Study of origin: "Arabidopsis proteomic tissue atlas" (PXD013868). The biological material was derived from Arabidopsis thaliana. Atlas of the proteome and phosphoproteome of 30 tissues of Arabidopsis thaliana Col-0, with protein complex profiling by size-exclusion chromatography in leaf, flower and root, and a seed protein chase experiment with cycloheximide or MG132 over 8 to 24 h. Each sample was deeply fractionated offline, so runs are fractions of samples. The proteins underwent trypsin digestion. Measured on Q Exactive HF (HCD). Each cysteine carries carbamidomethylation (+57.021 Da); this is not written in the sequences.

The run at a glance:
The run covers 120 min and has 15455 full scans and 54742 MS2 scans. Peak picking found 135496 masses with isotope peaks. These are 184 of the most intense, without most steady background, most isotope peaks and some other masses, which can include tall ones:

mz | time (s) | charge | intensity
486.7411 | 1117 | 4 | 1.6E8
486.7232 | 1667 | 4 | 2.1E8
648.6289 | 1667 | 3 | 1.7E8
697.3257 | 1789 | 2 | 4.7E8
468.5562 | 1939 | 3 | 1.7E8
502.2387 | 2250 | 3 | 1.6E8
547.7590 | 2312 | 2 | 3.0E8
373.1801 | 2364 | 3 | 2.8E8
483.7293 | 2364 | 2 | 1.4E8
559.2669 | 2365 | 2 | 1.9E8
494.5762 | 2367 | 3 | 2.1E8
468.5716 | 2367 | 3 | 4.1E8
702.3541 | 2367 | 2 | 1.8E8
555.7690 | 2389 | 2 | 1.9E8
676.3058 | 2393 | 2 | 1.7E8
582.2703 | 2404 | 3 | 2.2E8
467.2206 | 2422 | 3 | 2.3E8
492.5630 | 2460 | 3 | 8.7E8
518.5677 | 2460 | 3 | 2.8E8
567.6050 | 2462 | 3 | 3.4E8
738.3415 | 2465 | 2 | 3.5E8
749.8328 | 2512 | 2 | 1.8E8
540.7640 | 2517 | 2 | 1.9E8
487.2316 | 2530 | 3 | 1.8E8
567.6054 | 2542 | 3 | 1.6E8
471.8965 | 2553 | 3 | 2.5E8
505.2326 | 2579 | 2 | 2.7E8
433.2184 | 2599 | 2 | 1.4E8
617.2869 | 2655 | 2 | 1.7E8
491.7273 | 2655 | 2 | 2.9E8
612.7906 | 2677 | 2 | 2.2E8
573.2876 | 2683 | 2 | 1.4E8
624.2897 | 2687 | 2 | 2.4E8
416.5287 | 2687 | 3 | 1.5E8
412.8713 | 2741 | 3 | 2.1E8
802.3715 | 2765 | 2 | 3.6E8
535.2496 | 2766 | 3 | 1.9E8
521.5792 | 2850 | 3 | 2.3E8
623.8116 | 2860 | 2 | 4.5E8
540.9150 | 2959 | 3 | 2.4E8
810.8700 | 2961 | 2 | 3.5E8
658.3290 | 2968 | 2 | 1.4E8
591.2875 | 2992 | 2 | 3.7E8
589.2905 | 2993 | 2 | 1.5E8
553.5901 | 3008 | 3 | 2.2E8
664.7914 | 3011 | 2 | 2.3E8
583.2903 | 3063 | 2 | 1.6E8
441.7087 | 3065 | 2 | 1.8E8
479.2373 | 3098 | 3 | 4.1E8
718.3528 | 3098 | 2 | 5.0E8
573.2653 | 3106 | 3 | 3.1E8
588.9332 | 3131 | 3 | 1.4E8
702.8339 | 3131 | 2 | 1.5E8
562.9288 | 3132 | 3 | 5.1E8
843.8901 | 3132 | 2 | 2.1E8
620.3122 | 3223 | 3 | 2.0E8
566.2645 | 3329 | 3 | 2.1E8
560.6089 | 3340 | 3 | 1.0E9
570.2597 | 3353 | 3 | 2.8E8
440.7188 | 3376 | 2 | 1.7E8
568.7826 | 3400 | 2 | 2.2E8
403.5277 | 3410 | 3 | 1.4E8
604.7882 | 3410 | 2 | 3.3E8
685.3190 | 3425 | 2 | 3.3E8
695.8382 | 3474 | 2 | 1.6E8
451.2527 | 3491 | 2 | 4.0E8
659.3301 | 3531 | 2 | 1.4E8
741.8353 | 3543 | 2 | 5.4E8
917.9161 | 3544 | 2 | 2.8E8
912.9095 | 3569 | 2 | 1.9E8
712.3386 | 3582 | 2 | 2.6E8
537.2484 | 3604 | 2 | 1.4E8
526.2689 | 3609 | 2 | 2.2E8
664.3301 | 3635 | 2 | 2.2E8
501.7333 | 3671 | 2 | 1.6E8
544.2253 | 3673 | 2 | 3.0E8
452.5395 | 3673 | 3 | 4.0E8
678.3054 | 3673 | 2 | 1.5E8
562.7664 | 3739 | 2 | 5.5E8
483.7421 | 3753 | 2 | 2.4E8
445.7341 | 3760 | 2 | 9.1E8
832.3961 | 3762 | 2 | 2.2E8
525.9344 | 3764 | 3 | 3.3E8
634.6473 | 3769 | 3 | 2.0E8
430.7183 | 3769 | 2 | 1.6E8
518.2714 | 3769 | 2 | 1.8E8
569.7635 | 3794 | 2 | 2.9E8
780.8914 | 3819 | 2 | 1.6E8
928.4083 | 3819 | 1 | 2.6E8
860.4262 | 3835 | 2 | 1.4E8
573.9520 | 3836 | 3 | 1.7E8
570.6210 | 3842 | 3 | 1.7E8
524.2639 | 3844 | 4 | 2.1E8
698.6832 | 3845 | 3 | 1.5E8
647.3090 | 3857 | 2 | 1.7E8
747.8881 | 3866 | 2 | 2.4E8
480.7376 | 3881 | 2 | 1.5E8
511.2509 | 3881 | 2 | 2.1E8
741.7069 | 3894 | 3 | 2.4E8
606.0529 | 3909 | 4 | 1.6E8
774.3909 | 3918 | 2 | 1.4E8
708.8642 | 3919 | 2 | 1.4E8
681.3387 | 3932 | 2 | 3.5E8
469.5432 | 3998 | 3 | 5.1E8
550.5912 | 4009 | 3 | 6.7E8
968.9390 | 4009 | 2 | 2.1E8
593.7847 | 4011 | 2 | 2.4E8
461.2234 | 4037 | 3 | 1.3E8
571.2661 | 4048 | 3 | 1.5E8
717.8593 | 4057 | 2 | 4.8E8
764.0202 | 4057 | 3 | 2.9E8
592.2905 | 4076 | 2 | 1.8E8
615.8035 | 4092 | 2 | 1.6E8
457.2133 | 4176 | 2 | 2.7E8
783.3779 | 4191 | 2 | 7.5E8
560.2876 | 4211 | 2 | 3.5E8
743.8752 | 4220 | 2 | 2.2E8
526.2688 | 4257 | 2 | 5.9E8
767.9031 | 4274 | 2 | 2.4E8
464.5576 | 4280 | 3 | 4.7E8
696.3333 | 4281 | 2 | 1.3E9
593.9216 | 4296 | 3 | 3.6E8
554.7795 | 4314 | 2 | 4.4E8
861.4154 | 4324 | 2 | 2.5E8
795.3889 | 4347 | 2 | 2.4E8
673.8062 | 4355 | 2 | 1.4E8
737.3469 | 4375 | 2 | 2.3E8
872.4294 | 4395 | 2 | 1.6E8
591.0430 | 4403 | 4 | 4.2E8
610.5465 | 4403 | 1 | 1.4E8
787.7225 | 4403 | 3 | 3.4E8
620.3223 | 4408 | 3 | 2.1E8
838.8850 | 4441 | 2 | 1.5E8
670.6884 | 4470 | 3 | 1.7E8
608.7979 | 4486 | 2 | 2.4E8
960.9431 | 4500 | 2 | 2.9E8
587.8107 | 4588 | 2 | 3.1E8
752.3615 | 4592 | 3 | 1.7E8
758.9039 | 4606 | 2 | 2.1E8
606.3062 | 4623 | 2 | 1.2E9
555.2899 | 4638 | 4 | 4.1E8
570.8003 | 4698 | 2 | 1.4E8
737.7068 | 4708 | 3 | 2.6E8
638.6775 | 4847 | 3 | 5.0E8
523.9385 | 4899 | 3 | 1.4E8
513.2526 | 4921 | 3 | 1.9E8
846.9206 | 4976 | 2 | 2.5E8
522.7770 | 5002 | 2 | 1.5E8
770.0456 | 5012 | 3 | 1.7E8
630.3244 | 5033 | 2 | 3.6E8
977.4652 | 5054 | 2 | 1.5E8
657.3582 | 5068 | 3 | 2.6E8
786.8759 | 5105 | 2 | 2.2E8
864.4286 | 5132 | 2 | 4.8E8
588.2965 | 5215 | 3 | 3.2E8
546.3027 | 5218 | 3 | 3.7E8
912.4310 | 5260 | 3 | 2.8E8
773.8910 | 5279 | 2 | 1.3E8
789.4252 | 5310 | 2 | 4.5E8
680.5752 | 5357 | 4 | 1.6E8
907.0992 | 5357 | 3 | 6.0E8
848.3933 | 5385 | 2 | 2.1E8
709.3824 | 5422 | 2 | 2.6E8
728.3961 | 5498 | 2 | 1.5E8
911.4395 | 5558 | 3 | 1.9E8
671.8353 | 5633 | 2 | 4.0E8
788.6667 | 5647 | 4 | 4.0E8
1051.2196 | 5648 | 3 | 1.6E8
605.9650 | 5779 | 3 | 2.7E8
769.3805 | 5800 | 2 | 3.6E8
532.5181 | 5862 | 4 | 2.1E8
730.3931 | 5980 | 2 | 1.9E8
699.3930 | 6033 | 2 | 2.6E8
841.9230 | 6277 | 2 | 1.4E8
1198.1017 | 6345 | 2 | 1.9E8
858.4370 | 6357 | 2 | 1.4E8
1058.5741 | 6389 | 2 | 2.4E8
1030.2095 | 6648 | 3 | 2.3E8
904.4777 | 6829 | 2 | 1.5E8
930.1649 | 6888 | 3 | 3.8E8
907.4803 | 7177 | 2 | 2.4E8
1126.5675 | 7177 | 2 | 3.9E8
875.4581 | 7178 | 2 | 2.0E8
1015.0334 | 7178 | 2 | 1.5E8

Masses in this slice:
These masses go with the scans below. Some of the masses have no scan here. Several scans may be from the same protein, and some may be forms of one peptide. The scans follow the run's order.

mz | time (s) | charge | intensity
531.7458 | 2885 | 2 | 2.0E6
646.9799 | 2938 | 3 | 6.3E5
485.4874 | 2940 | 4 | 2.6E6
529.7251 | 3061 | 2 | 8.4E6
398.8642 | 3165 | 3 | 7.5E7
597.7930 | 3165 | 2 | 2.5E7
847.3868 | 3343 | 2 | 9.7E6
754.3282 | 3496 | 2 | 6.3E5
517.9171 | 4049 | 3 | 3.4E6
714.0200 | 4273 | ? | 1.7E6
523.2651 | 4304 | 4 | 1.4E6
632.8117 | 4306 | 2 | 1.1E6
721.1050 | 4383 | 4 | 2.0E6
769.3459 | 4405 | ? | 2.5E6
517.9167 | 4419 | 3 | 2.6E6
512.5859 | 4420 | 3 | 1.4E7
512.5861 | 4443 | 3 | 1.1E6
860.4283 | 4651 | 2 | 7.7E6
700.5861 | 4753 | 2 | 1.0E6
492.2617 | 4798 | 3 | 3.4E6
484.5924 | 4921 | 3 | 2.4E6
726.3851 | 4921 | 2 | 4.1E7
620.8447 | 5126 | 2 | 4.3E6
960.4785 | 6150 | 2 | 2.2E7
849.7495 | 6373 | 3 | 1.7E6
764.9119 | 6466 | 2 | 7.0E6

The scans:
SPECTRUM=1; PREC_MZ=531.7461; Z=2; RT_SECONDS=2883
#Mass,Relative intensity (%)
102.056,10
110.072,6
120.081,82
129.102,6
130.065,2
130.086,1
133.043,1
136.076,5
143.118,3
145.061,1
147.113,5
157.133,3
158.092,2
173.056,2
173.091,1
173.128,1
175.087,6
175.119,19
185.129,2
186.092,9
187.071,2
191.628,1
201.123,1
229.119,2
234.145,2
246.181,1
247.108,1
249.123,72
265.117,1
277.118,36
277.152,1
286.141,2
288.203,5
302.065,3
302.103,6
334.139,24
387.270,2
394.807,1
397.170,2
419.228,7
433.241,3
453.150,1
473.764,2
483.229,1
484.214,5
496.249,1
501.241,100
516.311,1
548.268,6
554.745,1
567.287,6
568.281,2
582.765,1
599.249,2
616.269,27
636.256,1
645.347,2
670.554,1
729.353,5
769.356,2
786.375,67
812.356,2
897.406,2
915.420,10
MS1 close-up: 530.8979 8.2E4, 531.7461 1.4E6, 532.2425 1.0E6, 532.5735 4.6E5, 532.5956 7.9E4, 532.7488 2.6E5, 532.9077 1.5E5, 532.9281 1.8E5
Peptide matches:
1. FEGIDPNDR, 0.99
Ion assignments:
501.241: y4
120.081: immonium F
249.123: a2
786.375: y7
277.118: b2
616.269: y5
334.139: b3
175.119: y1
915.420: y8
102.056: immonium E
484.214: y4-NH3
729.353: y6
286.141: internal GID
229.119: internal ID
187.071: internal EG
897.406: y8-H2O
158.092: y1-NH3
201.123: internal ID-CO
483.229: y4-H2O

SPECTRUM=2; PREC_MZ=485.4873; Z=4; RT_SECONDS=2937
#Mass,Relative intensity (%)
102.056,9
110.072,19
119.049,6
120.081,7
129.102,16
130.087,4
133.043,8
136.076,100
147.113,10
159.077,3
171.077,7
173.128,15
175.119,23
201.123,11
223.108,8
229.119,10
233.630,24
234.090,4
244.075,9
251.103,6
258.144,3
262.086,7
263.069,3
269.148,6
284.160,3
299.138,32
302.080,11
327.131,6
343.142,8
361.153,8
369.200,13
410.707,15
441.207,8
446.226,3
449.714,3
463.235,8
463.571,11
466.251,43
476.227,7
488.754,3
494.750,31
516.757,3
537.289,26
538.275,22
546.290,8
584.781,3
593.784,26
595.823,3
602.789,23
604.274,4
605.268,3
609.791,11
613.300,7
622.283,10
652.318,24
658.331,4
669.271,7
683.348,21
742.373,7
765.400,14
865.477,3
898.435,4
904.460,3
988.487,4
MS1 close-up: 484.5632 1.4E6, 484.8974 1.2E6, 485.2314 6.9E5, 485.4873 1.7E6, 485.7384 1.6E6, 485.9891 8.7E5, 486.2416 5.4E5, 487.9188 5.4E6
Peptide matches:
1. YSISNGIESPAHHEIER, 0.99
Ion assignments:
136.076: immonium Y
494.750: y8²⁺
593.784: y10-H2O²⁺
175.119: y1
602.789: y10²⁺
683.348: y5
110.072: immonium H
173.128: internal SI-CO
410.707: y6²⁺
201.123: internal SI
622.283: b6
102.056: immonium E
546.290: y4
223.108: a2
251.103: b2
604.274: b6-H2O
446.226: y7²⁺

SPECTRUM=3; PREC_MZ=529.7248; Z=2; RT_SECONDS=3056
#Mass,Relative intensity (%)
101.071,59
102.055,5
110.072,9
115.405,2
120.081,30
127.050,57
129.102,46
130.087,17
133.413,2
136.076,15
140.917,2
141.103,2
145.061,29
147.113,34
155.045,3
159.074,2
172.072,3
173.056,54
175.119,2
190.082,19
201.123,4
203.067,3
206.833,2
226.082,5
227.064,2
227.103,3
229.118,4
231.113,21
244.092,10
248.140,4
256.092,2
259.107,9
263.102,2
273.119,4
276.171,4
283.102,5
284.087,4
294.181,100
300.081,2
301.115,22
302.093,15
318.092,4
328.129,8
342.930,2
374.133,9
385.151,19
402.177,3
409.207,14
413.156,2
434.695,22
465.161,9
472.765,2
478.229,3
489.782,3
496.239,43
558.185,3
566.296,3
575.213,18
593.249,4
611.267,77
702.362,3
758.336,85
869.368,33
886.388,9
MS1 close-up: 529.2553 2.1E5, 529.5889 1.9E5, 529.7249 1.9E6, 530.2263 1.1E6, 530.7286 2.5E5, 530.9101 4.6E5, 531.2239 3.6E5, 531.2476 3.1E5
Peptide matches:
1. GDQFDSDFK, 0.99
Ion assignments:
294.181: y2
758.336: y6
611.267: y5
101.071: immonium Q
173.056: b2
129.102: y1-H2O
496.239: y4
147.113: y1
869.368: y7-NH3
120.081: immonium F
145.061: a2
434.695: y7-H2O²⁺
301.115: b3
130.087: y1-NH3
409.207: y3
244.092: internal DQ
886.388: y7
465.161: internal FDSD
283.102: b3-H2O
318.092: internal DSD
273.119: a3
276.171: y2-H2O
284.087: b3-NH3
203.067: internal DS
155.045: b2-H2O
478.229: y4-H2O
300.081: internal DSD-H2O
263.102: internal FD

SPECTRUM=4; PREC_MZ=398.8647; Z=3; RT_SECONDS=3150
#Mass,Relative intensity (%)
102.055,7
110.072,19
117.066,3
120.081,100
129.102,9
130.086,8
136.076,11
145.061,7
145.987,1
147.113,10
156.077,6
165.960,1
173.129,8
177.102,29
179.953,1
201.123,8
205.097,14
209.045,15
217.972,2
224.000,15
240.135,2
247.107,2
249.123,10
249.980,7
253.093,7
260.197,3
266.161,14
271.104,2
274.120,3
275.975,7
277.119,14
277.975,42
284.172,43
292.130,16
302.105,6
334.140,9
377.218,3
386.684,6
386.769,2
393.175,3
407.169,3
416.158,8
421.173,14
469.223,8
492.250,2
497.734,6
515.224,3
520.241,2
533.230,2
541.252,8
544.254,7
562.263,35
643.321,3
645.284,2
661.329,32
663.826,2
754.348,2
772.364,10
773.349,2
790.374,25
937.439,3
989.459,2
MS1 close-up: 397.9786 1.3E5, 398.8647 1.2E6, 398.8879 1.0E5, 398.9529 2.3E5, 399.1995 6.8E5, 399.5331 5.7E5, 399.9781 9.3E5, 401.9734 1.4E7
Peptide matches:
1. ISGFEVYDHK, 0.99
Ion assignments:
120.081: immonium F
284.172: y2
562.263: y4
661.329: y5
177.102: internal GF-CO
790.374: y6
110.072: immonium H
292.130: internal SGF
277.119: internal FE
421.173: internal SGFE
205.097: internal GF
266.161: y2-H2O
136.076: immonium Y
147.113: y1
772.364: y6-H2O
249.123: internal FE-CO
334.140: internal GFE
129.102: y1-H2O
173.129: a2
201.123: b2
469.223: y7²⁺
130.086: y1-NH3
541.252: y9²⁺
416.158: internal YDH
544.254: y4-H2O
102.055: immonium E
253.093: internal DH
145.061: internal SG
386.684: y6-H2O²⁺
497.734: y8²⁺
117.066: internal SG-CO
274.120: internal SGF-H2O
937.439: y7
643.321: y5-H2O
515.224: internal VYDH
240.135: b3-H2O
773.349: y6-NH3

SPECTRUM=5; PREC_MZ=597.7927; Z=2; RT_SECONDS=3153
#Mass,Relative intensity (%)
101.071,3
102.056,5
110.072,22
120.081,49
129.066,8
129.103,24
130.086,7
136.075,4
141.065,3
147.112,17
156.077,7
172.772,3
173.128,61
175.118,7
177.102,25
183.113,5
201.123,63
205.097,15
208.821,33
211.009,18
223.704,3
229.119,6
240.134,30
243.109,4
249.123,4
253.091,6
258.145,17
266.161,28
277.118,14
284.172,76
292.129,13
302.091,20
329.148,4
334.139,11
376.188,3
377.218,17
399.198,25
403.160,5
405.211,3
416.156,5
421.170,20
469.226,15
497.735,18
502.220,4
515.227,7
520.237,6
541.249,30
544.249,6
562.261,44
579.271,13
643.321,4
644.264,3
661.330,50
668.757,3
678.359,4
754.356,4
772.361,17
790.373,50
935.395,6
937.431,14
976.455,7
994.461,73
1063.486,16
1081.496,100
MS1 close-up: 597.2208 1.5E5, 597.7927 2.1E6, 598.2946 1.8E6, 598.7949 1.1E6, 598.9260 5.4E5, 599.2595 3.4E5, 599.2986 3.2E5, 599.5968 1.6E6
The same neutral mass as scan 4, at another charge and at about the same time. Shared peaks include that scan's y1, y2, y4, y5, y6, y7²⁺, y8²⁺ and y9²⁺.
Peptide matches:
1. ISGFEVYDHK, 0.99
Ion assignments:
1081.496: y9
284.172: y2
994.461: y8
201.123: b2
173.128: a2
790.373: y6
661.330: y5
120.081: immonium F
562.261: y4
541.249: y9²⁺
240.134: b3-H2O
266.161: y2-H2O
399.198: y3
177.102: internal GF-CO
129.103: y1-H2O
110.072: immonium H
421.170: internal SGFE
497.735: y8²⁺
772.361: y6-H2O
377.218: a4
147.112: y1
258.145: b3
1063.486: y9-H2O
205.097: internal GF
469.226: y7²⁺
277.118: internal FE
292.129: internal SGF
334.139: internal GFE
130.086: y1-NH3
515.227: internal VYDH
976.455: y8-H2O
544.249: y4-H2O
253.091: internal DH
229.119: internal EV
183.113: b2-H2O
102.056: immonium E
416.156: internal YDH
643.321: y5-H2O
136.075: immonium Y
249.123: internal FE-CO
376.188: internal FEV
405.211: b4

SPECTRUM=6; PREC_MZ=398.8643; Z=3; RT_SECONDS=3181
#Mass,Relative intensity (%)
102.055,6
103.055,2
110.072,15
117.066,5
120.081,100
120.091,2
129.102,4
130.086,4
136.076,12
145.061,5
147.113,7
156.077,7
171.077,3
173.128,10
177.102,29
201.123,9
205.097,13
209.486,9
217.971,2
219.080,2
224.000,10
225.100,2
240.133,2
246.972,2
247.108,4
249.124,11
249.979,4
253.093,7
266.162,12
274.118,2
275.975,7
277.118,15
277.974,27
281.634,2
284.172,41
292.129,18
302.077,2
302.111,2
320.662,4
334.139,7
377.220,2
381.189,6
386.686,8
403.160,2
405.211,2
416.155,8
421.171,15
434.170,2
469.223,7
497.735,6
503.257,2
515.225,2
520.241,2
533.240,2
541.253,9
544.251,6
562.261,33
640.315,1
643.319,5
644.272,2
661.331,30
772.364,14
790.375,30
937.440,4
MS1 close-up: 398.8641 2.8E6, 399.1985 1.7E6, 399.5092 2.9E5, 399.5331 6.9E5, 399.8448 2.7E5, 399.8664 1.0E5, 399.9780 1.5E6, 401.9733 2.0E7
The same neutral mass as scan 5, at another charge and at about the same time. The peaks in common include scan 5's y1, y2, y4, y5, y6, y7²⁺, y8²⁺ and y9²⁺.
Peptide matches:
1. ISGFEVYDHK, 0.99
Ion assignments:
120.081: immonium F
284.172: y2
562.261: y4
661.331: y5
790.375: y6
177.102: internal GF-CO
292.129: internal SGF
277.118: internal FE
110.072: immonium H
421.171: internal SGFE
772.364: y6-H2O
205.097: internal GF
136.076: immonium Y
266.162: y2-H2O
249.124: internal FE-CO
173.128: a2
201.123: b2
541.253: y9²⁺
416.155: internal YDH
386.686: y6-H2O²⁺
253.093: internal DH
147.113: y1
469.223: y7²⁺
334.139: internal GFE
544.251: y4-H2O
497.735: y8²⁺
102.055: immonium E
381.189: y3-H2O
145.061: internal SG
643.319: y5-H2O
117.066: internal SG-CO
937.440: y7
130.086: y1-NH3
129.102: y1-H2O
515.225: internal VYDH
225.100: internal DH-CO
377.220: a4
274.118: internal SGF-H2O
240.133: b3-H2O
281.634: y4²⁺
405.211: b4

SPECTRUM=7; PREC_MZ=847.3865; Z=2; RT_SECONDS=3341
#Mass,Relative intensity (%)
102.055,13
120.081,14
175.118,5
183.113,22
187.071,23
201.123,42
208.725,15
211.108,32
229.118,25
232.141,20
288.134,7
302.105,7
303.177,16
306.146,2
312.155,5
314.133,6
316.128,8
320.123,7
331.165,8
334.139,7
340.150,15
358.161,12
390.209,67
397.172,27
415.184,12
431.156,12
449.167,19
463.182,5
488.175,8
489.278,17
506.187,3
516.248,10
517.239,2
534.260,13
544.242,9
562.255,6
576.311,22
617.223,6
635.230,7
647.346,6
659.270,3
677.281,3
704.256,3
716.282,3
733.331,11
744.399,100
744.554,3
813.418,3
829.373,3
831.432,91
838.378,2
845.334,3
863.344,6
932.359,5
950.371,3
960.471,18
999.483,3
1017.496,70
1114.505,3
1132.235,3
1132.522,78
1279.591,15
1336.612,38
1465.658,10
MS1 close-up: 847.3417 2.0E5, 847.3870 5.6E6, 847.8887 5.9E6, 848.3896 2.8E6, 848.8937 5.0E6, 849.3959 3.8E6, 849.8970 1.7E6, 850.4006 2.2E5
Peptide matches:
1. EVEGFDGESPASVSAGR, 0.99
Ion assignments:
744.399: y8
831.432: y9
1132.522: y12
1017.496: y11
390.209: y4
201.123: a2
1336.612: y14
211.108: b2-H2O
397.172: b4-H2O
229.118: b2
187.071: internal EG
576.311: y6
232.141: y2
449.167: internal EGFD
960.471: y10
489.278: y5
303.177: y3
1279.591: y13
340.150: b3-H2O
120.081: immonium F
534.260: a5
102.055: a1
358.161: b3
415.184: b4
733.331: y15²⁺
1465.658: y15
544.242: b5-H2O
316.128: internal EGF-H2O
334.139: internal EGF
320.123: internal GFD
562.255: b5
314.133: internal ESP
647.346: y7
863.344: b8
932.359: b9-H2O
175.118: y1
950.371: b9
716.282: b7-H2O
1114.505: y12-H2O
845.334: b8-H2O
677.281: b6
999.483: y11-H2O
659.270: b6-H2O
813.418: y9-H2O
838.378: precursor-H2O²⁺

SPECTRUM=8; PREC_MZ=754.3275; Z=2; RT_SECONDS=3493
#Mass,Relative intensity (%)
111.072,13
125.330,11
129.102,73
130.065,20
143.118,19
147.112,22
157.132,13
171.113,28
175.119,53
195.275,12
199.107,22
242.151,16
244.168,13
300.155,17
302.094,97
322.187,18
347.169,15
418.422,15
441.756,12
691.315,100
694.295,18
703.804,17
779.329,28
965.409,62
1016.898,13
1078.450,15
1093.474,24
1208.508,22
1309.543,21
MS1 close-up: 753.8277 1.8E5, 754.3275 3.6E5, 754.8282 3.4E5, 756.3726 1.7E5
Peptide matches:
1. TPTDGAWSDCIER, 0.99
Ion assignments:
965.409: y7
175.119: y1
779.329: y6
171.113: a2
1093.474: y9
1208.508: y10
199.107: b2
1309.543: y11
703.804: y12²⁺
300.155: b3

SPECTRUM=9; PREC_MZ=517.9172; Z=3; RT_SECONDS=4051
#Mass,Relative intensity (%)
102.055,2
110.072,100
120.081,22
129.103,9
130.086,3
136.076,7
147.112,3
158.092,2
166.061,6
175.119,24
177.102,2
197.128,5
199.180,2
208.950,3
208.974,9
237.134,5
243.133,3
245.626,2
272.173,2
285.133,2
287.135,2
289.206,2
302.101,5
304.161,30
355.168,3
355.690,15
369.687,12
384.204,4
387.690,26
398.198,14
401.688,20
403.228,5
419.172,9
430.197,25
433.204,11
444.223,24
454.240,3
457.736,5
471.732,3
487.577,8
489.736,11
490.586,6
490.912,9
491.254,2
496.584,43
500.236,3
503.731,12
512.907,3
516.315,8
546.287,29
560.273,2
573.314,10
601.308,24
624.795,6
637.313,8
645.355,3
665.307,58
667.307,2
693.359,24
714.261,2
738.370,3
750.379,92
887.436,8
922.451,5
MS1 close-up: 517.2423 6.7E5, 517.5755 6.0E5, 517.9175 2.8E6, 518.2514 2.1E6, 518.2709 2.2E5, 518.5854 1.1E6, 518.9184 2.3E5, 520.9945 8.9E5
Peptide matches:
1. M[+15.9949]RDVFHGFLEER, 0.99
Ion assignments:
110.072: immonium H
750.379: y6
665.307: b5
496.584: precursor-CH4SO³⁺
304.161: y2
546.287: y4
430.197: b7²⁺
601.308: b5-CH4SO
693.359: y5
175.119: y1
444.223: y7²⁺
120.081: immonium F
401.688: b6²⁺
503.731: b8²⁺
433.204: y3
419.172: b3
887.436: y7
637.313: a5
624.795: b10²⁺
384.204: internal VFH
454.240: b4-CH4SO
243.133: internal LE
738.370: b6-CH4SO
102.055: immonium E
560.273: b9²⁺
158.092: y1-NH3
287.135: y2-NH3
285.133: internal FH

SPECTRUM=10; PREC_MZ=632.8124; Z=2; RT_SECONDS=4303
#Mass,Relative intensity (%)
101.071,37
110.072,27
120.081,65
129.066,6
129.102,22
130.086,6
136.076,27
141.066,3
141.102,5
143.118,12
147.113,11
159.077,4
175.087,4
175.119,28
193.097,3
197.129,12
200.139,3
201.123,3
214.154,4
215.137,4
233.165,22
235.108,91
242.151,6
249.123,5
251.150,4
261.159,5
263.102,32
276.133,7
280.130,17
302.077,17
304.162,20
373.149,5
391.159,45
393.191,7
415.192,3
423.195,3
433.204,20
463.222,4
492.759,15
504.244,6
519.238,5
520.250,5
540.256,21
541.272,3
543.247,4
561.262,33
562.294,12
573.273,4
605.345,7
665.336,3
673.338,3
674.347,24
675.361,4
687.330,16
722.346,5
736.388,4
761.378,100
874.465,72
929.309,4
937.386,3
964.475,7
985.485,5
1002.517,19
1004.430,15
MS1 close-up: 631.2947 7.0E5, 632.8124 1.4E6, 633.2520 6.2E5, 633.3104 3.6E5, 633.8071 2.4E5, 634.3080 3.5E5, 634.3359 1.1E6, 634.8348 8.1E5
Peptide matches:
1. DFQLSLQEER, 0.99
Ion assignments:
761.378: y6
235.108: a2
874.465: y7
120.081: immonium F
391.159: b3
101.071: immonium Q
561.262: y4
263.102: b2
175.119: y1
674.347: y5
304.162: y2
433.204: y3
1002.517: y8
687.330: b6-NH3
492.759: y8-H2O²⁺
276.133: internal FQ
504.244: b4
242.151: internal QL
373.149: b3-H2O
214.154: internal QL-CO
543.247: y4-H2O
415.192: y3-H2O
201.123: internal LS

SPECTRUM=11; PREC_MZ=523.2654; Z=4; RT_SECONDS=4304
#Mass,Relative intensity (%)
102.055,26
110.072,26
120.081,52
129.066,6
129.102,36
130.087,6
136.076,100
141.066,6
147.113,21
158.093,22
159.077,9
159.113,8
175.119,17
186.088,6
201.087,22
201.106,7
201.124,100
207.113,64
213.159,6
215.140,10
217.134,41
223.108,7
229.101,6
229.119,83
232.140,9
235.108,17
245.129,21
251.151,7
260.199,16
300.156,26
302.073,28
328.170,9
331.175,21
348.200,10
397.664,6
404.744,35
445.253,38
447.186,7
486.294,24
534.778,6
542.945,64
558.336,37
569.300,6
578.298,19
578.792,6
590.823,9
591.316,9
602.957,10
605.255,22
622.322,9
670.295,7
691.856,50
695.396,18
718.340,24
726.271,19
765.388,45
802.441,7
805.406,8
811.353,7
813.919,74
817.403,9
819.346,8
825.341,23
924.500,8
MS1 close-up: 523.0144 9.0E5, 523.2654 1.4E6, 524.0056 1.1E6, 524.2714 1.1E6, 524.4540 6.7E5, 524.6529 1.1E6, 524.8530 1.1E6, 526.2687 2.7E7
Peptide matches:
1. VEAYPFSDEKDLHINVGR picked at isotope +1, 0.99
Ion assignments:
201.124: a2
136.076: immonium Y
229.119: b2
813.919: y14²⁺
542.945: y14³⁺
207.113: internal AY-CO
120.081: immonium F
691.856: y12²⁺
765.388: y13²⁺
217.134: internal PF-CO
445.253: y4
558.336: y5
404.744: y7²⁺
300.156: b3
102.055: immonium E
110.072: immonium H
201.087: internal EA
158.093: y1-NH3
245.129: internal PF
695.396: y6
235.108: internal AY
175.119: y1
348.200: y6²⁺
590.823: y10²⁺
232.140: y2
805.406: y14-NH3²⁺
447.186: internal PFSD
251.151: internal LH

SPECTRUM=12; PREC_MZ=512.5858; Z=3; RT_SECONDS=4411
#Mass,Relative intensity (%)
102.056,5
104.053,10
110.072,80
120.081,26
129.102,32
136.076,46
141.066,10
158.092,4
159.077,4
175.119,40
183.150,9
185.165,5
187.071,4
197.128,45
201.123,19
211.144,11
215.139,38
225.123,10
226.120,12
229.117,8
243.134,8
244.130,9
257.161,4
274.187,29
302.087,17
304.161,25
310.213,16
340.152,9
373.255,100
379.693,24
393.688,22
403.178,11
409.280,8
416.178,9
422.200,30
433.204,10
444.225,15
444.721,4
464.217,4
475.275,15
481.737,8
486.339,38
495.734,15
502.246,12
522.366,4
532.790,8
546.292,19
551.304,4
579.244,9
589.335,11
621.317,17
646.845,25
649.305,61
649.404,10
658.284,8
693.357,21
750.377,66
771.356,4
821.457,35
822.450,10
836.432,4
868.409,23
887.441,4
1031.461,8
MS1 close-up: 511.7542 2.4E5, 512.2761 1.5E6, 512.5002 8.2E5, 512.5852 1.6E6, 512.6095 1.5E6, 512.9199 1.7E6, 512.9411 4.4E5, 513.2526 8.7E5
Relative to scan 9, this peptide measures about 15.99 Da lighter. Shared peaks include that scan's y1, y2, y3, y4, y5, y6, y7 and y7²⁺. Shifted by that mass, divided by the ion's charge: that scan's b3 to 403.178, b5 to 649.305, b6²⁺ to 393.688, b7²⁺ to 422.200, b8²⁺ to 495.734.
Peptide matches:
1. MRDVFHGFLEER, 0.99
Ion assignments:
110.072: immonium H
750.377: y6
649.305: b5
175.119: y1
422.200: b7²⁺
120.081: immonium F
304.161: y2
393.688: b6²⁺
693.357: y5
546.292: y4
621.317: a5
444.225: y7²⁺
495.734: b8²⁺
502.246: b4
403.178: b3
104.053: immonium M
433.204: y3
416.178: y3-NH3
102.056: immonium E
158.092: y1-NH3
887.441: y7
Further peaks fit a co-eluting peptide: ELDLDKGDYIVVR, 3+, precursor 512.28. Ions: b2 243.134, y2 274.187, y3 373.255, y4 486.339, y5 649.404, y7 821.457

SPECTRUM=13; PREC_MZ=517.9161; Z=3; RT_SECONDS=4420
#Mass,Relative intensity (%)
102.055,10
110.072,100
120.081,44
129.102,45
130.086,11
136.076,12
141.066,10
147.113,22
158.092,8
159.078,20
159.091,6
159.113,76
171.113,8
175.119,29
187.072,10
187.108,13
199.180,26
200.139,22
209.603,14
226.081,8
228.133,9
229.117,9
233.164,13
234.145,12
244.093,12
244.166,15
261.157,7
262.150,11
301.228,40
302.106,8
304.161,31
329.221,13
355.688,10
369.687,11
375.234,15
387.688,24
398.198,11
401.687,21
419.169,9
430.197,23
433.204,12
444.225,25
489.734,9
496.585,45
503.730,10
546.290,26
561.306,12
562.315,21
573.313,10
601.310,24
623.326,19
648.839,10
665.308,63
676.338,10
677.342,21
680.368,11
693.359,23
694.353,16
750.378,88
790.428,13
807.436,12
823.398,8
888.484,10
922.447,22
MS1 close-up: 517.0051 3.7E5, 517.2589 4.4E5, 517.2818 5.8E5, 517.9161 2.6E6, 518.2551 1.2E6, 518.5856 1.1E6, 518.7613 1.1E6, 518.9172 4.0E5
Same precursor as scan 9, but 6 min later. Recurring here: scan 9's b8²⁺, y1, y2, y3, y4, y5, y6 and y7²⁺.
Peptide matches:
1. M[+15.9949]RDVFHGFLEER, 0.99
Ion assignments:
110.072: immonium H
750.378: y6
665.308: b5
496.585: precursor-CH4SO³⁺
120.081: immonium F
304.161: y2
175.119: y1
546.290: y4
444.225: y7²⁺
601.310: b5-CH4SO
693.359: y5
430.197: b7²⁺
401.687: b6²⁺
433.204: y3
503.730: b8²⁺
102.055: immonium E
419.169: b3
158.092: y1-NH3

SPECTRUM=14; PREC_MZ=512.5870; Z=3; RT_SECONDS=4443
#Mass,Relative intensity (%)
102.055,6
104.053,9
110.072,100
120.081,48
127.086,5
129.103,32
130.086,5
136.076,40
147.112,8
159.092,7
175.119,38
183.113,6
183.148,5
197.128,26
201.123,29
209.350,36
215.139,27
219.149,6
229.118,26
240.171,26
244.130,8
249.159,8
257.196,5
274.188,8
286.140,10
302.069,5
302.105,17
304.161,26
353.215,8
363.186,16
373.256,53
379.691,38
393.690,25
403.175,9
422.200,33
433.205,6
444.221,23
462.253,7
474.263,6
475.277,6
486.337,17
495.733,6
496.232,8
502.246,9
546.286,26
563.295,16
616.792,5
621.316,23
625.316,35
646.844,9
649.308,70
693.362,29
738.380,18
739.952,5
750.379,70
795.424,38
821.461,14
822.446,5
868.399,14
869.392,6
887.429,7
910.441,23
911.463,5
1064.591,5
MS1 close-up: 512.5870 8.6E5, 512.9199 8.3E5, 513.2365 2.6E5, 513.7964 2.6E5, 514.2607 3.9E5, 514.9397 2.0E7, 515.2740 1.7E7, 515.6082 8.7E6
Same precursor as scan 12. The peaks in common include that scan's y1, y2, y3, y4, y5, y6, y7 and y7²⁺.
Peptide matches:
1. MRDVFHGFLEER, 0.99
Ion assignments:
110.072: immonium H
649.308: b5
750.379: y6
120.081: immonium F
175.119: y1
422.200: b7²⁺
693.362: y5
304.161: y2
546.286: y4
393.690: b6²⁺
444.221: y7²⁺
621.316: a5
502.246: b4
104.053: immonium M
403.175: b3
887.429: y7
102.055: immonium E
433.205: y3
495.733: b8²⁺
616.792: b10²⁺

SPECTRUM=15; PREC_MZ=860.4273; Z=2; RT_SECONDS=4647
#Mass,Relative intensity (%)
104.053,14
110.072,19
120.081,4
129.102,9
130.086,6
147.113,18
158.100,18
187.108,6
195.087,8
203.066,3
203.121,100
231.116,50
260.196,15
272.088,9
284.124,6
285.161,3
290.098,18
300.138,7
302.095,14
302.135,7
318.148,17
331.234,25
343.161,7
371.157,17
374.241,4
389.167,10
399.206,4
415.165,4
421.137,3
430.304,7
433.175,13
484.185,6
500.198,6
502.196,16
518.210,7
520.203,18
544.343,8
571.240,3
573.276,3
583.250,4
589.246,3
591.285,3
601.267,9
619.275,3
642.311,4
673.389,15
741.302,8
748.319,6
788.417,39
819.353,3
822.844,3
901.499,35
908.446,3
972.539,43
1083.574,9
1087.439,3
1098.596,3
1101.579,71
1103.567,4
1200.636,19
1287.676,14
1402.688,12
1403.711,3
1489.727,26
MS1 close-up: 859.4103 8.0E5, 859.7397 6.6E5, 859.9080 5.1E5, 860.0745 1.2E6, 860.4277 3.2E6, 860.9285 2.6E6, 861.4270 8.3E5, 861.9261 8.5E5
Peptide matches:
1. MVSDSVEALDENVALK, 0.99
Ion assignments:
203.121: a2
1101.579: y10
231.116: b2
972.539: y9
788.417: y7
901.499: y8
1489.727: y14
331.234: y3
1200.636: y11
290.098: internal SDS
520.203: b5
147.113: y1
318.148: b3
502.196: b5-H2O
673.389: y6
260.196: y2
1287.676: y12
104.053: immonium M
433.175: b4
1402.688: y13
389.167: internal VSDS
601.267: b6-H2O
1083.574: y10-H2O
129.102: y1-H2O
272.088: internal SDS-H2O
544.343: y5
430.304: y4
300.138: b3-H2O
343.161: internal ENV
302.135: internal VSD
187.108: internal VS
748.319: b7
284.124: internal VSD-H2O
130.086: y1-NH3
415.165: b4-H2O
619.275: b6
591.285: a6
819.353: b8
203.066: internal SD

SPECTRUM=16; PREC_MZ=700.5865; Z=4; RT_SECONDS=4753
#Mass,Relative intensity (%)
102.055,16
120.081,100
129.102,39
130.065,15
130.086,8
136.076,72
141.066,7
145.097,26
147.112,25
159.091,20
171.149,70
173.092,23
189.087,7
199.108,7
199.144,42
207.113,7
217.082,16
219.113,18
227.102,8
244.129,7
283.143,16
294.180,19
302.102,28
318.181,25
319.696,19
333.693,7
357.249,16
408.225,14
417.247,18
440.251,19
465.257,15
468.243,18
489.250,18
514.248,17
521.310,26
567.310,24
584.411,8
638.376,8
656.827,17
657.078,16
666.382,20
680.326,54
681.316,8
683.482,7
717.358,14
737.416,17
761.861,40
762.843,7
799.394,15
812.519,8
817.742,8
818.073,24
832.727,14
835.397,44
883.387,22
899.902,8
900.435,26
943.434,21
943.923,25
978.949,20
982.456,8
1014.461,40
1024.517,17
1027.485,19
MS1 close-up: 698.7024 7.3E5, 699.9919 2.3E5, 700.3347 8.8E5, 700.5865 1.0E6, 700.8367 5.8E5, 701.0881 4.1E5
Peptide matches: unknown

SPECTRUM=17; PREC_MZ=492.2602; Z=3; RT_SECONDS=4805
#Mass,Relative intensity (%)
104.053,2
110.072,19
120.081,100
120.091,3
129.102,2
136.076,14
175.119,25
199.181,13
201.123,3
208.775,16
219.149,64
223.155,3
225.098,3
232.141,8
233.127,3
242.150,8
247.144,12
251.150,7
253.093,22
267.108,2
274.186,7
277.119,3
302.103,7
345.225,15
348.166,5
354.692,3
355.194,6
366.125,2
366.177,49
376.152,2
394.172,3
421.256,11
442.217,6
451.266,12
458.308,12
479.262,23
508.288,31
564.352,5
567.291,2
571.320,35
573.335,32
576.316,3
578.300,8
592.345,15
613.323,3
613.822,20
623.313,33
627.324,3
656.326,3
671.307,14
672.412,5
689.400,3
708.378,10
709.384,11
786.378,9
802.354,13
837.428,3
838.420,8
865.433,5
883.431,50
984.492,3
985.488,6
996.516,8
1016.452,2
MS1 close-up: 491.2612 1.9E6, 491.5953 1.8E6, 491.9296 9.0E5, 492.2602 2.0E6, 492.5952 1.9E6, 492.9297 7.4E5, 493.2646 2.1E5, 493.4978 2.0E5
Peptide matches:
1. ILDHLPYDSFVR, 0.99
Ion assignments:
120.081: immonium F
219.149: internal FV-CO
883.431: y7
366.177: internal LDH
623.313: y5
508.288: y4
175.119: y1
479.262: b4
253.093: internal DH
110.072: immonium H
592.345: b5
136.076: immonium Y
199.181: a2
451.266: a4
247.144: internal FV
421.256: y3
786.378: y6
996.516: y8
274.186: y2
251.150: internal HL
442.217: y7²⁺
564.352: a5
225.098: internal DH-CO
689.400: b6
223.155: internal HL-CO
376.152: internal PYD
567.291: y9²⁺

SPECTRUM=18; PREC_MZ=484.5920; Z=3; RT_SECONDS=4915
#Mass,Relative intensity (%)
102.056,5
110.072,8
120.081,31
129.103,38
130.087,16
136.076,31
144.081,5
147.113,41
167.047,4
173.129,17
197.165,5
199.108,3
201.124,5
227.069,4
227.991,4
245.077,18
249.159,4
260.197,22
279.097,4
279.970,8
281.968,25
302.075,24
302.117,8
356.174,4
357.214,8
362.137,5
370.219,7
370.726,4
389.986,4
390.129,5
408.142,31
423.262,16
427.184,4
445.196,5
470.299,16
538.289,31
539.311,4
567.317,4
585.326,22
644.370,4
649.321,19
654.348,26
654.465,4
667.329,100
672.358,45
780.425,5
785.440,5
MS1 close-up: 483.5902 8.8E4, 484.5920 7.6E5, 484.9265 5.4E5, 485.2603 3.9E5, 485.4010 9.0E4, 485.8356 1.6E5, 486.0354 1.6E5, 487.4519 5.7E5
Peptide matches:
1. KVELDSIEDYIK, 0.99
Ion assignments:
667.329: y5
672.358: b6
147.113: y1
129.103: y1-H2O
538.289: y4
408.142: internal EDY
136.076: immonium Y
654.348: b6-H2O
585.326: b5
260.197: y2
649.321: y5-H2O
245.077: internal ED
173.129: internal SI-CO
470.299: b4
130.087: y1-NH3
423.262: y3
357.214: b3
201.124: internal SI
390.129: internal EDY-H2O
102.056: immonium E
445.196: internal ELDS
785.440: b7
279.097: internal DY
567.317: b5-H2O
227.069: internal ED-H2O

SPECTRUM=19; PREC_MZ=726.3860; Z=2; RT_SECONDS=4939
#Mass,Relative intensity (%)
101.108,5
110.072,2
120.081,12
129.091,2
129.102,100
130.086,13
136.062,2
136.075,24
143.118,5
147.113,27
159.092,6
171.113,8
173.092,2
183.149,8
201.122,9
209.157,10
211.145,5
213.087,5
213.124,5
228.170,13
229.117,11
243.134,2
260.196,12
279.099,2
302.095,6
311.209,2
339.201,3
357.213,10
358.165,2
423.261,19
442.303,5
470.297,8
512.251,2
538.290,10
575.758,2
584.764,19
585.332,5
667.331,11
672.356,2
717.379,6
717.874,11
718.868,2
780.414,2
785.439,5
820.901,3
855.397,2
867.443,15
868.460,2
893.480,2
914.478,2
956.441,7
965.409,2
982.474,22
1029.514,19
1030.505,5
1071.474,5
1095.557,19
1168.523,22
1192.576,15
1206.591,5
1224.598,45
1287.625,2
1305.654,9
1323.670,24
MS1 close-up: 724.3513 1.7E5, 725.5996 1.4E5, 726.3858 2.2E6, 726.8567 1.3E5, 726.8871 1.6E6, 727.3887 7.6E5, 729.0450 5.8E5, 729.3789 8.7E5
The same neutral mass as scan 18, in a different charge state and at about the same time. The peaks in common include that scan's b5, b6, b7, y1, y2, y3, y4 and y5.
Peptide matches:
1. KVELDSIEDYIK, 0.99
Ion assignments:
129.102: y1-H2O
1224.598: y10
147.113: y1
1323.670: y11
136.075: immonium Y
982.474: y8
1029.514: b9
1095.557: y9
423.261: y3
1192.576: b10
867.443: y7
130.086: y1-NH3
228.170: b2
260.196: y2
717.874: precursor-NH3²⁺
667.331: y5
229.117: internal VE
357.213: b3
538.290: y4
1305.654: b11
201.122: internal SI
470.297: b4
717.379: precursor-H2O²⁺
101.108: a1
211.145: b2-NH3
585.332: b5
785.439: b7
442.303: a4
1206.591: y10-H2O
339.201: b3-H2O
243.134: internal EL
914.478: b8
672.356: b6
780.414: y6
279.099: internal DY

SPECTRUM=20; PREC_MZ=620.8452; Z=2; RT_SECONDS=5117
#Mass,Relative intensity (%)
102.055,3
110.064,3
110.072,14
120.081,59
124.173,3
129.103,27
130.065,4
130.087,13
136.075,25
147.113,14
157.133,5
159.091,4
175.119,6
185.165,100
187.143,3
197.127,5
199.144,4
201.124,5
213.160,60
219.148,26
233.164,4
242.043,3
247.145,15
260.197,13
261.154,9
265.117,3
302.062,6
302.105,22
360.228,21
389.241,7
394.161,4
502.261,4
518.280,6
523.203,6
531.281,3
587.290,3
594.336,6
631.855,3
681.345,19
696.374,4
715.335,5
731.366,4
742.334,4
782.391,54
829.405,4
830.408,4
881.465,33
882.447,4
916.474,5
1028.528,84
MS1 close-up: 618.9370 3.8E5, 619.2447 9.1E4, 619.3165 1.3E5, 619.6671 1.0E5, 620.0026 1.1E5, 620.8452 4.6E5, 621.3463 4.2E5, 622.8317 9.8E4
Peptide matches:
1. VLFVTYEELK, 0.99
Ion assignments:
185.165: a2
1028.528: y8
213.160: b2
120.081: immonium F
782.391: y6
881.465: y7
129.103: y1-H2O
219.148: internal FV-CO
136.075: immonium Y
360.228: b3
681.345: y5
247.145: internal FV
147.113: y1
260.197: y2
130.087: y1-NH3
389.241: y3
523.203: internal TYEE
518.280: y4
201.124: internal VT
394.161: internal TYE
265.117: internal TY
102.055: immonium E

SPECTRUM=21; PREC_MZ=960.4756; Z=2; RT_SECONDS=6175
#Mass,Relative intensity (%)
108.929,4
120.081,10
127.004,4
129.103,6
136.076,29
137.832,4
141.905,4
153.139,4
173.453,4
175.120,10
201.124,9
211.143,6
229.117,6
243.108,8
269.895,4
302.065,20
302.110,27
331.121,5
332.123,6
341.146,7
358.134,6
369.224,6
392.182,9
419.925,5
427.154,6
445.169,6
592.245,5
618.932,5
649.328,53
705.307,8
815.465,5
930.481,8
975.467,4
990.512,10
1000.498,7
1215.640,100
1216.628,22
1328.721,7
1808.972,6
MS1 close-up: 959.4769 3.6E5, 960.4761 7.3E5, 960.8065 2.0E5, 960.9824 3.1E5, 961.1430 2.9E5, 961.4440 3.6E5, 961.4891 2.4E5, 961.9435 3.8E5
Peptide matches:
1. NQDSFLPQDLIPVYDR, 0.99
Ion assignments:
1215.640: y10
649.328: y5
136.076: immonium Y
990.512: y8
175.120: y1
120.081: immonium F
201.124: internal DL-CO
243.108: b2
705.307: b6
1328.721: y11
341.146: internal PQD
358.134: b3
229.117: internal DL
211.143: internal LP
445.169: b4
427.154: b4-H2O
592.245: b5

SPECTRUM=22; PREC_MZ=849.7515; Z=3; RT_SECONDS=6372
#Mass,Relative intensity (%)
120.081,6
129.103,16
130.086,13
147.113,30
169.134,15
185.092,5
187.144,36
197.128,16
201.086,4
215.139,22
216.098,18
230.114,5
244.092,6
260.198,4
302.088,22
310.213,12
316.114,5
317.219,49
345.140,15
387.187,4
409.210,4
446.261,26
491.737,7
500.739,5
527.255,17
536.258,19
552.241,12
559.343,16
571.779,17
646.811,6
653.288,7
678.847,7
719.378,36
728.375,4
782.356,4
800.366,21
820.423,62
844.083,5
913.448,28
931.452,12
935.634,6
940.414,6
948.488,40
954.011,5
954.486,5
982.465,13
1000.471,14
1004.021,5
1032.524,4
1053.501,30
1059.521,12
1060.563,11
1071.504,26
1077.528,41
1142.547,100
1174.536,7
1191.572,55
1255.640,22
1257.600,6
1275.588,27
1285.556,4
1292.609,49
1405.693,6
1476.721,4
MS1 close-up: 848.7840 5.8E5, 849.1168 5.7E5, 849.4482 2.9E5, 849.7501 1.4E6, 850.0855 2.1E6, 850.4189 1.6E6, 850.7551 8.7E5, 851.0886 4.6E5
Peptide matches:
1. AEDVHTFLSAAITNEQTCLEGLK, 0.99
Ion assignments:
1142.547: b11
820.423: y7
1191.572: y10
317.219: y3
1292.609: y11
1077.528: y9
948.488: y8
187.144: internal IT-CO
719.378: y6
1053.501: b10-H2O
147.113: y1
913.448: b8
1275.588: y11-NH3
446.261: y4
1071.504: b10
215.139: internal IT
1255.640: b12
800.366: b7
536.258: b10²⁺
216.098: internal TN
571.779: b11²⁺
527.255: b10-H2O²⁺
129.103: y1-H2O
197.128: internal IT-H2O
559.343: y5
345.140: internal TNE
1000.471: b9
130.086: y1-NH3
982.465: b9-H2O
931.452: y8-NH3
1059.521: y9-H2O
552.241: b5
678.847: b13²⁺
1174.536: y10-NH3
653.288: b6
491.737: b9-H2O²⁺
244.092: internal NE
120.081: immonium F
646.811: y11²⁺
1405.693: y12
500.739: b9²⁺
230.114: internal QT
844.083: precursor-NH3³⁺
316.114: b3
260.198: y2
201.086: b2
1476.721: y13
782.356: b7-H2O

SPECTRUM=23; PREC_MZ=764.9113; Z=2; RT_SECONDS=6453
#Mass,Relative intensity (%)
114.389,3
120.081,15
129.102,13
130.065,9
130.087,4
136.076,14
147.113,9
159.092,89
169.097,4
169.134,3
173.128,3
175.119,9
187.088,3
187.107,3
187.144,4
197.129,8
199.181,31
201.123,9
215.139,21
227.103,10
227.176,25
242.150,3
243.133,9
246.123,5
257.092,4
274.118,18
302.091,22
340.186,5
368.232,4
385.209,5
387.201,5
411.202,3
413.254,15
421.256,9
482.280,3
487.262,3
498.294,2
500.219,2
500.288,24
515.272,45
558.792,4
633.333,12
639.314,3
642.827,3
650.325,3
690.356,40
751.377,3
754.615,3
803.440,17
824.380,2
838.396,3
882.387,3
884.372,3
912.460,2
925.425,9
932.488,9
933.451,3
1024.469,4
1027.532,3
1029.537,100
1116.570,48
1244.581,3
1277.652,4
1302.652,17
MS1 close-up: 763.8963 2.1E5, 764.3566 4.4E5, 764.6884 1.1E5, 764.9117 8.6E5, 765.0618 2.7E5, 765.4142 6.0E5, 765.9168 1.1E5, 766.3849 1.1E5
Peptide matches:
1. LLWSPEIGPDVFR, 0.99
Ion assignments:
1029.537: y9
159.092: immonium W
1116.570: y10
515.272: y9²⁺
690.356: y6
199.181: a2
227.176: b2
500.288: b4
215.139: internal EI-CO
274.118: internal WS
803.440: y7
1302.652: y11
413.254: b3
120.081: immonium F
633.333: y5
227.103: internal PE
175.119: y1
243.133: internal EI
421.256: y3
932.488: y8
340.186: internal PEI
246.123: internal WS-CO
387.201: internal LWS
558.792: y10²⁺
482.280: b4-H2O
642.827: y11-H2O²⁺
500.219: internal WSPE

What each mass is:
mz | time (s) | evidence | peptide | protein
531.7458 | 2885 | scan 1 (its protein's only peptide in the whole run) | FEGIDPNDR | CSLD5 (rests on one peptide)
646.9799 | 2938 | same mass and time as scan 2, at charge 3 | YSISNGIESPAHHEIER | GC3
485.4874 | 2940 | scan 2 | YSISNGIESPAHHEIER | GC3
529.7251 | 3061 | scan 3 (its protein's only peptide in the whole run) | GDQFDSDFK | GSTZ1 (rests on one peptide)
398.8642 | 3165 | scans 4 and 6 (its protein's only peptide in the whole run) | ISGFEVYDHK | IPK2a (rests on one peptide)
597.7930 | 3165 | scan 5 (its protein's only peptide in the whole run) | ISGFEVYDHK | IPK2a (rests on one peptide)
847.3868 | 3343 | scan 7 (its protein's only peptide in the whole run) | EVEGFDGESPASVSAGR | RCC1-like domain-containing protein (A0A654G938) (rests on one peptide)
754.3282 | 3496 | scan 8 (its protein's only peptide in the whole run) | TPTDGAWSDCIER | KCS5 (rests on one peptide)
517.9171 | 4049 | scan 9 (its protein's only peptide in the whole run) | M[+15.9949]RDVFHGFLEER | F4D11.190 (rests on one peptide)
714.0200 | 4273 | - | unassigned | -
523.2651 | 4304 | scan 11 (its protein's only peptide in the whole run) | VEAYPFSDEKDLHINVGR picked at isotope +1 | STL2 (rests on one peptide)
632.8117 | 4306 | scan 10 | DFQLSLQEER | GC3
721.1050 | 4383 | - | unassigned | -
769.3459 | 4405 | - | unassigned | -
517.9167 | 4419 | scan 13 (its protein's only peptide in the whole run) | M[+15.9949]RDVFHGFLEER | F4D11.190 (rests on one peptide)
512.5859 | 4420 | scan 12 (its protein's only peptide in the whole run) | MRDVFHGFLEER | F4D11.190 (rests on one peptide)
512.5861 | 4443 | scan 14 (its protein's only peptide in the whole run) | MRDVFHGFLEER | F4D11.190 (rests on one peptide)
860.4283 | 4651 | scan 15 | MVSDSVEALDENVALK | PMAT1
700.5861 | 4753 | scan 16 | unassigned | -
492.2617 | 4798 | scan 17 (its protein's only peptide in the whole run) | ILDHLPYDSFVR | STL2 (rests on one peptide)
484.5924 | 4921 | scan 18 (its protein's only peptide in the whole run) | KVELDSIEDYIK | VPS52 (rests on one peptide)
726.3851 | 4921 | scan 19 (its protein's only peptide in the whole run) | KVELDSIEDYIK | VPS52 (rests on one peptide)
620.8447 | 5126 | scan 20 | VLFVTYEELK | SOT12
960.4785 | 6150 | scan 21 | NQDSFLPQDLIPVYDR | PMAT1
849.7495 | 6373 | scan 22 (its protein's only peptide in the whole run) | AEDVHTFLSAAITNEQTCLEGLK | PME20 (rests on one peptide)
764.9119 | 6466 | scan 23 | LLWSPEIGPDVFR | PMAT1

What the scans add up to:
- Scans 2 and 10: 2 peptides of Golgin candidate 3 (GC3, Q84WU4). These scans cover residues 55-71 and 210-219 of its 712 residues.
- Scans 11 and 17: 2 peptides of Probable glycosyltransferase STELLO2 (STL2, Q9SCN0). These scans cover residues 167-178 and 384-401 of its 765 residues.
- Scans 15, 21 and 23: 3 peptides of Phenolic glucoside malonyltransferase 1 (PMAT1, Q940Z5). These scans cover residues 190-205, 243-255 and 366-381 of its 469 residues.